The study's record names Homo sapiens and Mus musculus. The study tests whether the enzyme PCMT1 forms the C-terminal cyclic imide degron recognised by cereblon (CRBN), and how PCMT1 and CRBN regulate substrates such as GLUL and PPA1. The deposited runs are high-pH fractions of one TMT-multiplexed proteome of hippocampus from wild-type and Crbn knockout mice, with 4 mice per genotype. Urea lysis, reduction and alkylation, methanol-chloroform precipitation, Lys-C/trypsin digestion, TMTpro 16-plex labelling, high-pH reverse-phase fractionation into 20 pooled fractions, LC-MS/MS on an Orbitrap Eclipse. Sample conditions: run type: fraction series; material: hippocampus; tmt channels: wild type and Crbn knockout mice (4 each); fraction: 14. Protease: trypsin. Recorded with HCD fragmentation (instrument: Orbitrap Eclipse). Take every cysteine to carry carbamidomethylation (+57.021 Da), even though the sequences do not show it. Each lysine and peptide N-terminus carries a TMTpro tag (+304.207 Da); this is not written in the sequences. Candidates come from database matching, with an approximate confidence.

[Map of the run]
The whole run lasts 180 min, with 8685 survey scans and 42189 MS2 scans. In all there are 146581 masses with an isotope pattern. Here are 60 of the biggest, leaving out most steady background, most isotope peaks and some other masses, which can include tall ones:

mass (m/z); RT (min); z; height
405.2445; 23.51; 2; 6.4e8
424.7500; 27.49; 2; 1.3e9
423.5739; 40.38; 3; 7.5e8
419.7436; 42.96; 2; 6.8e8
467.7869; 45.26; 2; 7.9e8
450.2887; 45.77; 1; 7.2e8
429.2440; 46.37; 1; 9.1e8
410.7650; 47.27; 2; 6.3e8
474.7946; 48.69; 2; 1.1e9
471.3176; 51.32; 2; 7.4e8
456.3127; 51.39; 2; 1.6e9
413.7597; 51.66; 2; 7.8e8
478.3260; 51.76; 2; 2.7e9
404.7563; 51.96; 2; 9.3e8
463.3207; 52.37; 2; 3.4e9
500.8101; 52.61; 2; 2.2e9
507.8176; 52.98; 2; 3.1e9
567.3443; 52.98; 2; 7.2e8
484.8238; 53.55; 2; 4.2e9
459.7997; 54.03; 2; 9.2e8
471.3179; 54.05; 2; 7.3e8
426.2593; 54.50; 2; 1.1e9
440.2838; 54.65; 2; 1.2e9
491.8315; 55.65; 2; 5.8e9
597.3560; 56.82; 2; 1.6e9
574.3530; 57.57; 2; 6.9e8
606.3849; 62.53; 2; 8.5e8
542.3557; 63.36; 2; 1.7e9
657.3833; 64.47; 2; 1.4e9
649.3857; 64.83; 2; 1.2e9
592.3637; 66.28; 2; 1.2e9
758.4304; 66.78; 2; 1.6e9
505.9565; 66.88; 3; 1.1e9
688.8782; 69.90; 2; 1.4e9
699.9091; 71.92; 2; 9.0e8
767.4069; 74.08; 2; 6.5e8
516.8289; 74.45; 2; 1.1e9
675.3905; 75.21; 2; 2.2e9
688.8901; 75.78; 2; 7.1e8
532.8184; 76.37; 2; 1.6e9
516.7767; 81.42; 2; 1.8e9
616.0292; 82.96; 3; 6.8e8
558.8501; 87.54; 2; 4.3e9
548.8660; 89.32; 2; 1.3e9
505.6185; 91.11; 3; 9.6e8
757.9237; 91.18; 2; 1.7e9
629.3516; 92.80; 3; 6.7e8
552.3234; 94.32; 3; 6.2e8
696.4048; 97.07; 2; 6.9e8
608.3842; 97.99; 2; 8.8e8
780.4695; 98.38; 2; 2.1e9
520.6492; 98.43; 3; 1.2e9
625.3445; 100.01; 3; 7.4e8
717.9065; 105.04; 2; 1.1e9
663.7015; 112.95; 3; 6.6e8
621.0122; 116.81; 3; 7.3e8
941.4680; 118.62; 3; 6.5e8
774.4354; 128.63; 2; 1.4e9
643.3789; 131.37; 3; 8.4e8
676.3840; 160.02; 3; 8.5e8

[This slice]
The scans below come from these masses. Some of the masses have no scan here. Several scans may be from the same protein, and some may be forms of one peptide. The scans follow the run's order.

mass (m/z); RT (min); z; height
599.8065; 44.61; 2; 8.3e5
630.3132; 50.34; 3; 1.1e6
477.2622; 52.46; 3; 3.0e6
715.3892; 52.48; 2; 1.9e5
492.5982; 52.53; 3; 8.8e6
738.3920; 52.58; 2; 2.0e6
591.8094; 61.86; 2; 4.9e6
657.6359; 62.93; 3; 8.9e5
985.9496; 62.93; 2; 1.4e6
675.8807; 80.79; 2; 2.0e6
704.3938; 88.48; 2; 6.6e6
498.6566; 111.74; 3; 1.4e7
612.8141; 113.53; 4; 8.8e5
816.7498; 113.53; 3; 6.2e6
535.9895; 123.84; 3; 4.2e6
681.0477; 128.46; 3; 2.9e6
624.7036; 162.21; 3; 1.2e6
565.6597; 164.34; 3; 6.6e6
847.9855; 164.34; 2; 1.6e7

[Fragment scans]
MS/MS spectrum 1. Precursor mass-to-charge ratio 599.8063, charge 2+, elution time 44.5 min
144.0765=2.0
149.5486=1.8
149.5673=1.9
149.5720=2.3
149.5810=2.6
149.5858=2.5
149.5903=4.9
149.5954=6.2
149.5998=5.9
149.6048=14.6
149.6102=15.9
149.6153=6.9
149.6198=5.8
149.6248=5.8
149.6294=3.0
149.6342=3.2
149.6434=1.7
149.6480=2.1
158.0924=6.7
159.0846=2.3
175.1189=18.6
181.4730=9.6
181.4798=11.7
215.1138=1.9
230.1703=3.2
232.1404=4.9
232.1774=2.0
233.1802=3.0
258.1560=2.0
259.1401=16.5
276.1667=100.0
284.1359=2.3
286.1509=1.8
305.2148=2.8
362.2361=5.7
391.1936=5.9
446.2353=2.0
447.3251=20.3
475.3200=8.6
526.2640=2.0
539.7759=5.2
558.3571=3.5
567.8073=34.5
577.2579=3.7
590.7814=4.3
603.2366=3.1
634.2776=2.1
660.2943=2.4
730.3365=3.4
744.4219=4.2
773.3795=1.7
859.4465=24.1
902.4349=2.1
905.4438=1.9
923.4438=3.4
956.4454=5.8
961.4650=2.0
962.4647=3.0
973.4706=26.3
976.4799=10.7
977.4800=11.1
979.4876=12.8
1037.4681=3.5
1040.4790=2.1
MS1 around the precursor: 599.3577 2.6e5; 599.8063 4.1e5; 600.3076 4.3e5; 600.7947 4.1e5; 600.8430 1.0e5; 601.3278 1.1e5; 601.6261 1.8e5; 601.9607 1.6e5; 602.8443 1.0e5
Matches:
1) GIM[Oxidation]GEDTR - 99%
From: A-kinase anchor protein SPHKAP (Sphkap, Q6NSW3)
Assignments:
y1-NH3: 158.0924
y1: 175.1189
y2-H2O: 258.1560
y2-NH3: 259.1401
y2: 276.1667
intact tag: 305.2148
b1: 362.2361
y3: 391.1936
a2: 447.3251
b2: 475.3200
b3-CH4SO: 558.3571
prec-CH4SO^2: 567.8073
y5: 577.2579
y6-CH4SO: 660.2943
b5-CH4SO: 744.4219
y7-CH4SO: 773.3795
b6-CH4SO: 859.4465
b6-H2O: 905.4438
b6: 923.4438

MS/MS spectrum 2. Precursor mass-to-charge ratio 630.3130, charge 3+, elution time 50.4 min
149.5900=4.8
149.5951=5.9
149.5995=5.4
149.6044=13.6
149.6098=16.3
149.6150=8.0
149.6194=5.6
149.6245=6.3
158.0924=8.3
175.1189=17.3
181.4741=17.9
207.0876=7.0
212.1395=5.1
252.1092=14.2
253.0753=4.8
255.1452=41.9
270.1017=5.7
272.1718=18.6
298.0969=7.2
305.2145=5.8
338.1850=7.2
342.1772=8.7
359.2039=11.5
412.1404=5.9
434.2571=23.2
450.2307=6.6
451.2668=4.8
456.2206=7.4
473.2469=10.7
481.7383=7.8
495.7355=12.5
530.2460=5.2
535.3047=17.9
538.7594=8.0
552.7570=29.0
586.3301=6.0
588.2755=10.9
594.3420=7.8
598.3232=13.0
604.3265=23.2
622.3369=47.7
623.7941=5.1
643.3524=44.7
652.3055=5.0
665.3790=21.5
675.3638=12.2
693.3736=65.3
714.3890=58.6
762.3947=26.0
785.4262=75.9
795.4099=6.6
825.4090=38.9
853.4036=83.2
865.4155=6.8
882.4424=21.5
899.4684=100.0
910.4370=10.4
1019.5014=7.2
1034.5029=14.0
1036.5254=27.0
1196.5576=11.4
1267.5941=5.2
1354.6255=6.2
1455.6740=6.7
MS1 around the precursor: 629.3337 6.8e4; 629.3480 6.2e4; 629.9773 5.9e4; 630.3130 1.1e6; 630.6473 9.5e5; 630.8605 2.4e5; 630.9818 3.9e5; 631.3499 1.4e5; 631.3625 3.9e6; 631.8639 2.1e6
Matches:
1) ETSACHNAAGLNSPR - 99%
From: A-kinase anchor protein SPHKAP (Sphkap, Q6NSW3)
Assignments:
y1-NH3: 158.0924
y1: 175.1189
internal-HN: 252.1092
y2-NH3: 255.1452
internal-CH-CO: 270.1017
y2: 272.1718
internal-CH: 298.0969
intact tag: 305.2145
y3-NH3: 342.1772
y3: 359.2039
internal-CHN: 412.1404
b1: 434.2571
y4-NH3: 456.2206
y4: 473.2469
b6^2: 495.7355
b2: 535.3047
b7^2: 552.7570
y5: 586.3301
b8^2: 588.2755
a3: 594.3420
b3-H2O: 604.3265
b3: 622.3369
b9^2: 623.7941
y6: 643.3524
b10^2: 652.3055
a4: 665.3790
b4-H2O: 675.3638
b4: 693.3736
y7: 714.3890
y8: 785.4262
a5: 825.4090
b5: 853.4036
y9-NH3: 882.4424
y9: 899.4684
y10-NH3: 1019.5014
y10: 1036.5254
y11: 1196.5576
y12: 1267.5941
y13: 1354.6255
y14: 1455.6740

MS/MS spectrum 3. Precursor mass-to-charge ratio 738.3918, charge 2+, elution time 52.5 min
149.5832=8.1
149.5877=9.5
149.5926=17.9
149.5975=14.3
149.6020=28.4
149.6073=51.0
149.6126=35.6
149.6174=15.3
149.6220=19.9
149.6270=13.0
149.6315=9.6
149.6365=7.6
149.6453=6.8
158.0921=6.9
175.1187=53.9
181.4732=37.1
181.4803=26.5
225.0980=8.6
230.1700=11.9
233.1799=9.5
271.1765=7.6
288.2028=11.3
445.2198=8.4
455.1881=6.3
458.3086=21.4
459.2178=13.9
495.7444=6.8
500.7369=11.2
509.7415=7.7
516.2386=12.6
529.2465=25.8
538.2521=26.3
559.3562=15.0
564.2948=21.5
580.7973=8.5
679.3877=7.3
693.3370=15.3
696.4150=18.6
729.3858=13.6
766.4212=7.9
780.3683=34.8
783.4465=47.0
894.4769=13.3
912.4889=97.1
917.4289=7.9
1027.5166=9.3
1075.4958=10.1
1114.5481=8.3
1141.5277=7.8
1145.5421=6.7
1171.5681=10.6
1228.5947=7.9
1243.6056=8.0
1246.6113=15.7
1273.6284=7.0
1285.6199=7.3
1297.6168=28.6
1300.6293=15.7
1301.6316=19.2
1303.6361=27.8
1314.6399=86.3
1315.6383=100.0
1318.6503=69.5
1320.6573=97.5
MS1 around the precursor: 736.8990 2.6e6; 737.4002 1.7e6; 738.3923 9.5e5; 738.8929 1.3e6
Matches:
1) GSDESHTGILR - 99%
From: Methionine-R-sulfoxide reductase B2, mitochondrial (Msrb2, Q78J03)
Assignments:
y1-NH3: 158.0921
y1: 175.1187
y2-NH3: 271.1765
y2: 288.2028
internal-ESHT: 455.1881
y4: 458.3086
b6^2: 459.2178
b7-H2O^2: 500.7369
b7^2: 509.7415
b8-H2O^2: 529.2465
b8^2: 538.2521
y5: 559.3562
b3: 564.2948
y6-NH3: 679.3877
b4: 693.3370
y6: 696.4150
prec-H2O^2: 729.3858
y7-NH3: 766.4212
b5: 780.3683
y7: 783.4465
y8-H2O: 894.4769
y8: 912.4889
b6: 917.4289
y9: 1027.5166
b8: 1075.4958
y10: 1114.5481

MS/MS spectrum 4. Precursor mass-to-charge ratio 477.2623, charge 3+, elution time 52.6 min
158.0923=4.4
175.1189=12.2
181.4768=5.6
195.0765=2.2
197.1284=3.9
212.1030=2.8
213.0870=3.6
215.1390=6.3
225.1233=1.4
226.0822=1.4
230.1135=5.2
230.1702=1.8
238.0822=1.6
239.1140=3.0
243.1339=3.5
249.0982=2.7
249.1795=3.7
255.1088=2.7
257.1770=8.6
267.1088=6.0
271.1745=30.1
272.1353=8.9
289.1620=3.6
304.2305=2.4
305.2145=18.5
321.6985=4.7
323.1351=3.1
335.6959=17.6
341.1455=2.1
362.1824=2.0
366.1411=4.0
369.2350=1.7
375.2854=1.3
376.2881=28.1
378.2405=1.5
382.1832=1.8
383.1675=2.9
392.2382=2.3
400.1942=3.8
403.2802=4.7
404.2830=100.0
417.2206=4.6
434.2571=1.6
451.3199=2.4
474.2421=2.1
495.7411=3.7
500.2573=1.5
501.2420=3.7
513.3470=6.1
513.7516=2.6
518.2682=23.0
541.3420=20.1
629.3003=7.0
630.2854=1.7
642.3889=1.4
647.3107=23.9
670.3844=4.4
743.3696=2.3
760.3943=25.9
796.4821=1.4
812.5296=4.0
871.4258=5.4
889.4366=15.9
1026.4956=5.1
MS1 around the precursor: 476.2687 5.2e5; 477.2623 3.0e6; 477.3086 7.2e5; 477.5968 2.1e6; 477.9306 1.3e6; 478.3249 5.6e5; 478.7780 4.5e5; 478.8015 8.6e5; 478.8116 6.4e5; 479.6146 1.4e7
Matches:
1) VHQ[Deamidated]LETQNR - 99%
From: Alpha-internexin (Ina, P46660)
Assignments:
y1-NH3: 158.0923
y1: 175.1189
internal-TQ-H2O: 212.1030
internal-Q[Deamidated]L-CO: 215.1390
internal-TQ: 230.1135
internal-HQ[Deamidated]-CO: 239.1140
internal-Q[Deamidated]L: 243.1339
internal-HQ[Deamidated]: 267.1088
b2^2: 271.1745
y2-NH3: 272.1353
y2: 289.1620
intact tag: 305.2145
b3^2: 335.6959
a1: 376.2881
b4^2: 392.2382
y3-NH3: 400.1942
b1: 404.2830
y3: 417.2206
y4-H2O: 500.2573
y4-NH3: 501.2420
a2: 513.3470
y8^2: 513.7516
y4: 518.2682
b2: 541.3420
y5-H2O: 629.3003
y5-NH3: 630.2854
a3: 642.3889
y5: 647.3107
b3: 670.3844
y6-NH3: 743.3696
y6: 760.3943
y7-H2O: 871.4258
y7: 889.4366
y8: 1026.4956

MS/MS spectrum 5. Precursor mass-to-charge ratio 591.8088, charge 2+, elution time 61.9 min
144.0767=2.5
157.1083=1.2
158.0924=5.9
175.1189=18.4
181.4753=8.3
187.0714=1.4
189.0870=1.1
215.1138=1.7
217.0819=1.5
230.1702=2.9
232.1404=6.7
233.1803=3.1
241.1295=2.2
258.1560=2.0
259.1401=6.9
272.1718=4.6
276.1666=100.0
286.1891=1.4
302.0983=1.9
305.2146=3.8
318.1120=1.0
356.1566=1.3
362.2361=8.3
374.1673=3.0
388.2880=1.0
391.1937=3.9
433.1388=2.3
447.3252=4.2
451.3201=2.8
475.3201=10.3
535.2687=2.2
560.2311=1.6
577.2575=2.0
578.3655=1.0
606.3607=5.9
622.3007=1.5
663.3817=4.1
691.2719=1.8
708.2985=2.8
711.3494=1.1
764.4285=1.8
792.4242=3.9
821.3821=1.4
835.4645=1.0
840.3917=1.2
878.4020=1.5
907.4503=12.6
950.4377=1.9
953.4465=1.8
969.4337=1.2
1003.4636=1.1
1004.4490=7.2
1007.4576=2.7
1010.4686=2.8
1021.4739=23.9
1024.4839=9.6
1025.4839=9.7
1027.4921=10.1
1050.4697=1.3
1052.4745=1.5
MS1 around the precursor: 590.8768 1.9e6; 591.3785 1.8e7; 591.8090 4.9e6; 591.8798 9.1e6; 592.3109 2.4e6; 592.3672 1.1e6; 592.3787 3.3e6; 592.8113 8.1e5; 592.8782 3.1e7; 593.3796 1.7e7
Compared with scan 1, the neutral mass is about 15.99 Da lighter. Recurring here: that scan's b1, b2, y1, y2, y3 and y5. Moved by the same mass: scan 1's b6 to 907.4503.
Matches:
1) GIMGEDTR - 99%
From: A-kinase anchor protein SPHKAP (Sphkap, Q6NSW3)
Assignments:
y1-H2O: 157.1083
y1-NH3: 158.0924
y1: 175.1189
internal-GE: 187.0714
internal-DT-CO: 189.0870
internal-DT: 217.0819
y2-H2O: 258.1560
y2-NH3: 259.1401
y2: 276.1666
internal-GED: 302.0983
intact tag: 305.2146
internal-MGE: 318.1120
b1: 362.2361
y3-NH3: 374.1673
y3: 391.1937
internal-MGED: 433.1388
a2: 447.3252
b2: 475.3201
y5-NH3: 560.2311
y5: 577.2575
a3: 578.3655
b3: 606.3607
b4: 663.3817
y6-NH3: 691.2719
y6: 708.2985
a5: 764.4285
b5: 792.4242
y7: 821.3821
b6: 907.4503

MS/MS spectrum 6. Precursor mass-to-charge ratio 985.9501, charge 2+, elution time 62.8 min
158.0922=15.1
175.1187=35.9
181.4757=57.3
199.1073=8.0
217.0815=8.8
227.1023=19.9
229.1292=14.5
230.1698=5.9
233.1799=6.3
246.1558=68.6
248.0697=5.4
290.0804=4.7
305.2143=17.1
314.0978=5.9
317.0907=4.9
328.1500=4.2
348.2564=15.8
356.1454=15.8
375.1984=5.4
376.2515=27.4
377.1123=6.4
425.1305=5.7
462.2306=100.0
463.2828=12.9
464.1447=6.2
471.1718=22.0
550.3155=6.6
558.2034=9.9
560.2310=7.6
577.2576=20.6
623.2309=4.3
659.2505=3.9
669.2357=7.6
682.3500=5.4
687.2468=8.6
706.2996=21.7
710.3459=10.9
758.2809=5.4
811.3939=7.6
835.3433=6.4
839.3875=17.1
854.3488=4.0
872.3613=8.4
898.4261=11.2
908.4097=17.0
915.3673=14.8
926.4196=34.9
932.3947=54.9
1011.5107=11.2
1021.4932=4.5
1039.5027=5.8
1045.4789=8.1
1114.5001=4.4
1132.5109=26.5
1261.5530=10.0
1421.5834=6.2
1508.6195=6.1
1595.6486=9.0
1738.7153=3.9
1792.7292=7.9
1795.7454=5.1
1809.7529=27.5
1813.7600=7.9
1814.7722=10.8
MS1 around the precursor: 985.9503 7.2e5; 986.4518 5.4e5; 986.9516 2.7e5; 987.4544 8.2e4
Matches:
1) ASSCESIPEEDSEAR - 99%
From: A-kinase anchor protein SPHKAP (Sphkap, Q6NSW3)
Assignments:
y1-NH3: 158.0922
y1: 175.1187
internal-PE-CO: 199.1073
internal-ES: 217.0815
internal-PE: 227.1023
y2-NH3: 229.1292
y2: 246.1558
internal-SC: 248.0697
internal-CE: 290.0804
intact tag: 305.2143
a1: 348.2564
internal-PEE: 356.1454
y3: 375.1984
b1: 376.2515
internal-SCE: 377.1123
y4: 462.2306
b2: 463.2828
internal-SSCE: 464.1447
internal-PEED: 471.1718
b3: 550.3155
internal-PEEDS: 558.2034
y5-NH3: 560.2310
y5: 577.2576
a4: 682.3500
internal-PEEDSE: 687.2468
y6: 706.2996
b4: 710.3459
a5: 811.3939
y7: 835.3433
b5: 839.3875
a6: 898.4261
b6-H2O: 908.4097
y8-NH3: 915.3673
b6: 926.4196
y8: 932.3947
a7: 1011.5107
b7-H2O: 1021.4932
b7: 1039.5027
y9: 1045.4789
y10-H2O: 1114.5001
y10: 1132.5109
y11: 1261.5530
y12: 1421.5834
y13: 1508.6195
y14: 1595.6486

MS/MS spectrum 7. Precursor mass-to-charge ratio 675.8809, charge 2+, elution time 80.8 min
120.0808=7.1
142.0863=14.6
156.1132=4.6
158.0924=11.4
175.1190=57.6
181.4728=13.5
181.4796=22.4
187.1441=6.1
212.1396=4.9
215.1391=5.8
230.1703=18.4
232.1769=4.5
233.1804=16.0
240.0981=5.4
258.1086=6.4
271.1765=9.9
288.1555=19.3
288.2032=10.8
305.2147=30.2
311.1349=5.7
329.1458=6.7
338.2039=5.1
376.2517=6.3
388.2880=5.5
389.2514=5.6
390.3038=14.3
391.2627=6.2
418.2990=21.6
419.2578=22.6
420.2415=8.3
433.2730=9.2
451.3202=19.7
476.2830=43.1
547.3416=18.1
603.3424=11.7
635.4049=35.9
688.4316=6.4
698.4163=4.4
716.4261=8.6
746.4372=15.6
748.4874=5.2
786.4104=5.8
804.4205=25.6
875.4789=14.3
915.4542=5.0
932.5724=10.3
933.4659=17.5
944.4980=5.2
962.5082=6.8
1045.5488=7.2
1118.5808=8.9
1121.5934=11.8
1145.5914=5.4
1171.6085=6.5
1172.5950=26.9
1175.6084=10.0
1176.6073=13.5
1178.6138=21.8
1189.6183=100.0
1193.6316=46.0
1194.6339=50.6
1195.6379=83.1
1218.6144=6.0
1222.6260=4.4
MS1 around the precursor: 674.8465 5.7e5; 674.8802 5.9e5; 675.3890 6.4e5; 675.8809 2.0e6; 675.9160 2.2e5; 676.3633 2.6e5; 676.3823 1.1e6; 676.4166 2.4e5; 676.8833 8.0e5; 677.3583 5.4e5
Matches:
1) LEQAESTIR - 99%
From: Ecotropic viral integration site 5 (Evi5, E9PWR7)
Assignments:
y1-NH3: 158.0924
y1: 175.1190
y2-NH3: 271.1765
y2: 288.2032
intact tag: 305.2147
internal-EQA-H2O: 311.1349
internal-EQA: 329.1458
y3: 389.2514
a1: 390.3038
b1: 418.2990
y4: 476.2830
b2: 547.3416
b4: 746.4372
y7-H2O: 786.4104
y7: 804.4205
b5: 875.4789
y8-H2O: 915.4542
y8: 933.4659
b6-H2O: 944.4980
b6: 962.5082
b7-H2O: 1045.5488
Looks chimeric with: NPSLPSK [z=2] - y1 451.3202, b3 603.3424, y3 635.4049, b4 716.4261, y4 748.4874, y6 932.5724

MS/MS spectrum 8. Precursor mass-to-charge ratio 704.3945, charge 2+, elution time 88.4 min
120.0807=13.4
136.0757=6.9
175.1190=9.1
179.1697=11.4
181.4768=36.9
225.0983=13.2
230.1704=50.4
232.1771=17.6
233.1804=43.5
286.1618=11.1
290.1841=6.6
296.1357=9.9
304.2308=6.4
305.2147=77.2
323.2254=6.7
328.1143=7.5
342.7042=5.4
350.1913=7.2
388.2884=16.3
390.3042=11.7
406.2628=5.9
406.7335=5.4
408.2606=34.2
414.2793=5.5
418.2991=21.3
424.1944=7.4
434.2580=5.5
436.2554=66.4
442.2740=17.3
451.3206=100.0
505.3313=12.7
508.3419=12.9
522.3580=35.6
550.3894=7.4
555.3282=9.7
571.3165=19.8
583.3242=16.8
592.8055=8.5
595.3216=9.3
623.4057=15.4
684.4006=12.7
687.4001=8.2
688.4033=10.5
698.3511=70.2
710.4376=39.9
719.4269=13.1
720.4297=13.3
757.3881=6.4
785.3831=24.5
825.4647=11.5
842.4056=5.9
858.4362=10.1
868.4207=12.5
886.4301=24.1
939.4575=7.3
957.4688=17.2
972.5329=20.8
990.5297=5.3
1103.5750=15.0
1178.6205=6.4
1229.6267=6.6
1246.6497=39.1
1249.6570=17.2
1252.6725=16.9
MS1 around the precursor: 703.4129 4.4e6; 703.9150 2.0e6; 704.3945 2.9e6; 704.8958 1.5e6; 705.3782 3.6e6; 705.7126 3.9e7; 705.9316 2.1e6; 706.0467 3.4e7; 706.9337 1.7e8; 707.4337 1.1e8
Matches:
1) MFDSTAK - 99%
From: A-kinase anchor protein SPHKAP (Sphkap, Q6NSW3)
Assignments:
Imm-F: 120.0807
intact tag: 305.2147
a1: 408.2606
b1: 436.2554
y1: 451.3206
y2-NH3: 505.3313
y2: 522.3580
a2: 555.3282
b2: 583.3242
y3: 623.4057
b3: 698.3511
y4: 710.4376
a4: 757.3881
b4: 785.3831
y5: 825.4647
a5: 858.4362
b5-H2O: 868.4207
b5: 886.4301
b6-H2O: 939.4575
b6: 957.4688
y6: 972.5329

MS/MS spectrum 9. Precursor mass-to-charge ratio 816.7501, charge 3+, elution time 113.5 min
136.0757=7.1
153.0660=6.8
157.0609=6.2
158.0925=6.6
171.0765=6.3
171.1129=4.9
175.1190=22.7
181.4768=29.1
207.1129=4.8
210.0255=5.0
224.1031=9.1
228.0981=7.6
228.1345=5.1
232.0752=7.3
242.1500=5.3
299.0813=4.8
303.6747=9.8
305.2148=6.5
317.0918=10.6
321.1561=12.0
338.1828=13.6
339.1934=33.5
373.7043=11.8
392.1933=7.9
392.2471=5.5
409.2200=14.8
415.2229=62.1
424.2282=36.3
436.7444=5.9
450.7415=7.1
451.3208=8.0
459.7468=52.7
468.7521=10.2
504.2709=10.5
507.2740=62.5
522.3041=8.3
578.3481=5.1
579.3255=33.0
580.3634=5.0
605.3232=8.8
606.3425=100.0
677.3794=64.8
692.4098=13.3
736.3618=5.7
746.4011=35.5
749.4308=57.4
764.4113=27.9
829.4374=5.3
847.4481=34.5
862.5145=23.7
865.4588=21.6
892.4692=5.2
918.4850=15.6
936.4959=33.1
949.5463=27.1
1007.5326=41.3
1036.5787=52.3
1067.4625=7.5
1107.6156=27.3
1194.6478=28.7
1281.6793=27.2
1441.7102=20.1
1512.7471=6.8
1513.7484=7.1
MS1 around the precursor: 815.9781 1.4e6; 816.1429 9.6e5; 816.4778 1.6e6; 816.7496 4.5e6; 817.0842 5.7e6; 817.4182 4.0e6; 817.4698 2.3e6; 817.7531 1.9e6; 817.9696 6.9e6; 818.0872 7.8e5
Matches:
1) SN[Deamidated]VASTAACSSASSLGLGLAYR - 99%
From: Alpha-internexin (Ina, P46660)
Assignments:
Imm-Y: 136.0757
y1-NH3: 158.0925
internal-VA: 171.1129
y1: 175.1190
internal-GLG: 228.1345
internal-AC: 232.0752
internal-GLA: 242.1500
intact tag: 305.2148
y2-NH3: 321.1561
y2: 338.1828
y3-NH3: 392.1933
b1: 392.2471
y3: 409.2200
b2: 507.2740
y4: 522.3041
a3: 578.3481
y5: 579.3255
b3: 606.3425
b4: 677.3794
y6: 692.4098
b5-H2O: 746.4011
y7: 749.4308
b5: 764.4113
b6-H2O: 847.4481
y8: 862.5145
b6: 865.4588
b7-H2O: 918.4850
b7: 936.4959
y9: 949.5463
b8: 1007.5326
y10: 1036.5787
y11: 1107.6156
y12: 1194.6478
y13: 1281.6793
y14: 1441.7102
y15: 1512.7471
y15 M+1: 1513.7484

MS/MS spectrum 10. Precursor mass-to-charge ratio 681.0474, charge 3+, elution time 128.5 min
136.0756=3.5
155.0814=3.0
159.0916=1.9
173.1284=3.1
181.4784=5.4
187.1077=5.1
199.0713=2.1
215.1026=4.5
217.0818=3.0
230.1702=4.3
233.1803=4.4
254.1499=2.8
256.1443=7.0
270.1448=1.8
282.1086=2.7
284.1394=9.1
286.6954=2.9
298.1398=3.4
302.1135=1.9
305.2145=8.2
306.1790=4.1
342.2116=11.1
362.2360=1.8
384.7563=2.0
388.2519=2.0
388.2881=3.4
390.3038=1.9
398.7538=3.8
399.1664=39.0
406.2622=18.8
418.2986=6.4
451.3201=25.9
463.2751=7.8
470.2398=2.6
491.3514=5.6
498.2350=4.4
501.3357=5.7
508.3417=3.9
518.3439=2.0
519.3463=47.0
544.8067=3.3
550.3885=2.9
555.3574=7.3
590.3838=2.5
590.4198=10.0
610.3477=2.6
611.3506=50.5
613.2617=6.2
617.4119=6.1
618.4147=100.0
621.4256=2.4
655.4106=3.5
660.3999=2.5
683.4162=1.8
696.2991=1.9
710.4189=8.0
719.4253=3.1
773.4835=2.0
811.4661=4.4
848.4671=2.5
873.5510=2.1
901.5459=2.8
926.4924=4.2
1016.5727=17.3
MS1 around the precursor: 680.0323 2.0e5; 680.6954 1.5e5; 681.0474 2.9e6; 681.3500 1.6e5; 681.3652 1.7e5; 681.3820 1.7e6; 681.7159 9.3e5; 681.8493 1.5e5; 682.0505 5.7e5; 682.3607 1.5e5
Matches:
1) TIVPWDVDTVCK - 99%
From: 2-oxoisovalerate dehydrogenase subunit beta, mitochondrial (Bckdhb, Q6P3A8)
Assignments:
Imm-W: 159.0916
internal-DV-CO: 187.1077
internal-DT-H2O: 199.0713
internal-DV: 215.1026
internal-DT: 217.0818
internal-PW-CO: 256.1443
internal-PW: 284.1394
internal-WD: 302.1135
intact tag: 305.2145
y2^2: 306.1790
internal-PWD: 399.1664
b1: 406.2622
y1: 451.3201
a2: 491.3514
internal-VPWD: 498.2350
b2-H2O: 501.3357
b2: 519.3463
a3: 590.4198
y2: 611.3506
internal-PWDVD: 613.2617
b3: 618.4147
y3: 710.4189
y4: 811.4661
a5: 873.5510
b5: 901.5459
y5: 926.4924
b6: 1016.5727

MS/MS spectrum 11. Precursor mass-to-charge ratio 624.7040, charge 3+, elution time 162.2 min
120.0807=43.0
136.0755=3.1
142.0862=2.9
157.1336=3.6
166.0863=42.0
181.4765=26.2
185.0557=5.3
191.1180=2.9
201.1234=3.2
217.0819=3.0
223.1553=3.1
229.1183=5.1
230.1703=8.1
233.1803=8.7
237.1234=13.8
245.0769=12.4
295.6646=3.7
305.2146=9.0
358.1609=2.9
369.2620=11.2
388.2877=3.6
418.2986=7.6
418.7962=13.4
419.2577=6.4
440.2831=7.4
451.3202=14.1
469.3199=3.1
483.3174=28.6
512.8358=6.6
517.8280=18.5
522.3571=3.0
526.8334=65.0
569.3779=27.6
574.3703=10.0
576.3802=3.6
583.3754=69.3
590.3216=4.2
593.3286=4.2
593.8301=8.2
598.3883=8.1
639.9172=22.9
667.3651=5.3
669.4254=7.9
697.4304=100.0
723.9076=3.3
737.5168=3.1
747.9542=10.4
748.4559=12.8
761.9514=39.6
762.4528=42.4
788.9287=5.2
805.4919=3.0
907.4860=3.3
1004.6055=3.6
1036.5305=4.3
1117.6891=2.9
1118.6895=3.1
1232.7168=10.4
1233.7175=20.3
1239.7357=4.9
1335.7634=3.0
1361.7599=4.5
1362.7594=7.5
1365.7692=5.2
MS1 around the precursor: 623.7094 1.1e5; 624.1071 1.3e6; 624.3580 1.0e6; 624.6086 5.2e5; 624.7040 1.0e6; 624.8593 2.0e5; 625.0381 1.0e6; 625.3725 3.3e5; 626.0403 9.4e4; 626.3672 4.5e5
Matches:
1) KVESLLDELAF - 99%
From: Alpha-internexin (Ina, P46660)
Assignments:
Imm-F: 120.0807
y1: 166.0863
internal-SL: 201.1234
internal-ES: 217.0819
internal-VE: 229.1183
y2: 237.1234
internal-DE: 245.0769
intact tag: 305.2146
internal-LDE: 358.1609
b1^2: 369.2620
b2^2: 418.7962
b3^2: 483.3174
b4-H2O^2: 517.8280
b4^2: 526.8334
b5-H2O^2: 574.3703
b5^2: 583.3754
b6^2: 639.9172
b7^2: 697.4304
b1: 737.5168
b8^2: 761.9514
b8^2 M+1: 762.4528

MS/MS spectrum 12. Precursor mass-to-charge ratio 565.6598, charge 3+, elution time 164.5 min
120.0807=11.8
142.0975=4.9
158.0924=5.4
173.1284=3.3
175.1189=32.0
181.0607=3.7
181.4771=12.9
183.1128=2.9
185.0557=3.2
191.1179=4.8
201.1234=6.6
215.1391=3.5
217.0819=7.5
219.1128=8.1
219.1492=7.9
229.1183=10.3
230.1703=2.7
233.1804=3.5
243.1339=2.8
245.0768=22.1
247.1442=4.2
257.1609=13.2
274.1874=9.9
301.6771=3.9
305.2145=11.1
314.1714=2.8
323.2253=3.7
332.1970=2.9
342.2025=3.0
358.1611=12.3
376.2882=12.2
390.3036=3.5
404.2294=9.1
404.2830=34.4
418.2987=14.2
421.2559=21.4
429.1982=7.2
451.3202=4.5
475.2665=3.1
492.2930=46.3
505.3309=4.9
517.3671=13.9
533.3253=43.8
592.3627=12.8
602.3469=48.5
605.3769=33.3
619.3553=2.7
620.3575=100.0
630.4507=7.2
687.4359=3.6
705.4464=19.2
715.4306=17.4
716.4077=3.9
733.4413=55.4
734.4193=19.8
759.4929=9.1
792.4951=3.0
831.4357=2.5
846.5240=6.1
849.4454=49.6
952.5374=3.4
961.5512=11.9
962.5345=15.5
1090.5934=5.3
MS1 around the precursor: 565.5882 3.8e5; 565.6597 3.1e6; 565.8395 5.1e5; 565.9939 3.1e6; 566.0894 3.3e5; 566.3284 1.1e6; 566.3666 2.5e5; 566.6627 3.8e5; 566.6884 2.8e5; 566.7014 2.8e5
Matches:
1) VESLLDELAFVR - 99%
From: Alpha-internexin (Ina, P46660)
Assignments:
Imm-F: 120.0807
y1-NH3: 158.0924
internal-SL-CO: 173.1284
y1: 175.1189
internal-SL-H2O: 183.1128
internal-AF-CO: 191.1179
internal-SL: 201.1234
internal-EL-CO: 215.1391
internal-ES: 217.0819
internal-AF: 219.1128
internal-FV-CO: 219.1492
internal-LD: 229.1183
internal-EL: 243.1339
internal-DE: 245.0768
internal-FV: 247.1442
y2-NH3: 257.1609
y2: 274.1874
intact tag: 305.2145
internal-ELA: 314.1714
internal-LAF: 332.1970
internal-LLD: 342.2025
internal-LDE: 358.1611
a1: 376.2882
y3-NH3: 404.2294
b1: 404.2830
y3: 421.2559
internal-DELA: 429.1982
y4-NH3: 475.2665
y4: 492.2930
a2: 505.3309
b2: 533.3253
a3: 592.3627
b3-H2O: 602.3469
y5: 605.3769
b3: 620.3575
a4: 705.4464
b4-H2O: 715.4306
y6-H2O: 716.4077
b4: 733.4413
y6: 734.4193
y7-H2O: 831.4357
b5: 846.5240
y7: 849.4454
b6: 961.5512
y8: 962.5345
b7: 1090.5934

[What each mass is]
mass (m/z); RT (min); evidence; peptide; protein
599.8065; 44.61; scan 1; GIM[Oxidation]GEDTR; Sphkap
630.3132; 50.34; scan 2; ETSACHNAAGLNSPR; Sphkap
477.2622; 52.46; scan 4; VHQ[Deamidated]LETQNR; Ina
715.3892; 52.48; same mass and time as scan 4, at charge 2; VHQ[Deamidated]LETQNR; Ina
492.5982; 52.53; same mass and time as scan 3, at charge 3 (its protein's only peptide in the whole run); GSDESHTGILR; Msrb2 (rests on one peptide)
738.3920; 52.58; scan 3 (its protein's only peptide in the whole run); GSDESHTGILR; Msrb2 (rests on one peptide)
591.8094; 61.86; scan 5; GIMGEDTR; Sphkap
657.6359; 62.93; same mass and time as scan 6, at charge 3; ASSCESIPEEDSEAR; Sphkap
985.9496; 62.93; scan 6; ASSCESIPEEDSEAR; Sphkap
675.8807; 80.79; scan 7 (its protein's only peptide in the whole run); LEQAESTIR; Evi5 (rests on one peptide)
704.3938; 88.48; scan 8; MFDSTAK; Sphkap
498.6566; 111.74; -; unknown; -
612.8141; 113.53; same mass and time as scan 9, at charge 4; SN[Deamidated]VASTAACSSASSLGLGLAYR; Ina
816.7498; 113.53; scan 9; SN[Deamidated]VASTAACSSASSLGLGLAYR; Ina
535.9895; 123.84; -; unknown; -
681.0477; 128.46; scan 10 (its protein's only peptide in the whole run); TIVPWDVDTVCK; Bckdhb (rests on one peptide)
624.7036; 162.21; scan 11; KVESLLDELAF; Ina
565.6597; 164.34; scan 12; VESLLDELAFVR; Ina
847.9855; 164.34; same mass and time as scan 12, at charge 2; VESLLDELAFVR; Ina

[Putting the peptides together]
- Scans 1, 2, 5, 6 and 8: 4 peptides of A-kinase anchor protein SPHKAP (Sphkap, Q6NSW3). These scans cover residues 802-808, 818-825, 1065-1079 and 1391-1405 of its 1687 residues.
- Scans 4, 9, 11 and 12: 4 peptides of Alpha-internexin (Ina, P46660). These scans cover residues 46-67, 112-120 and 216-228 of its 501 residues.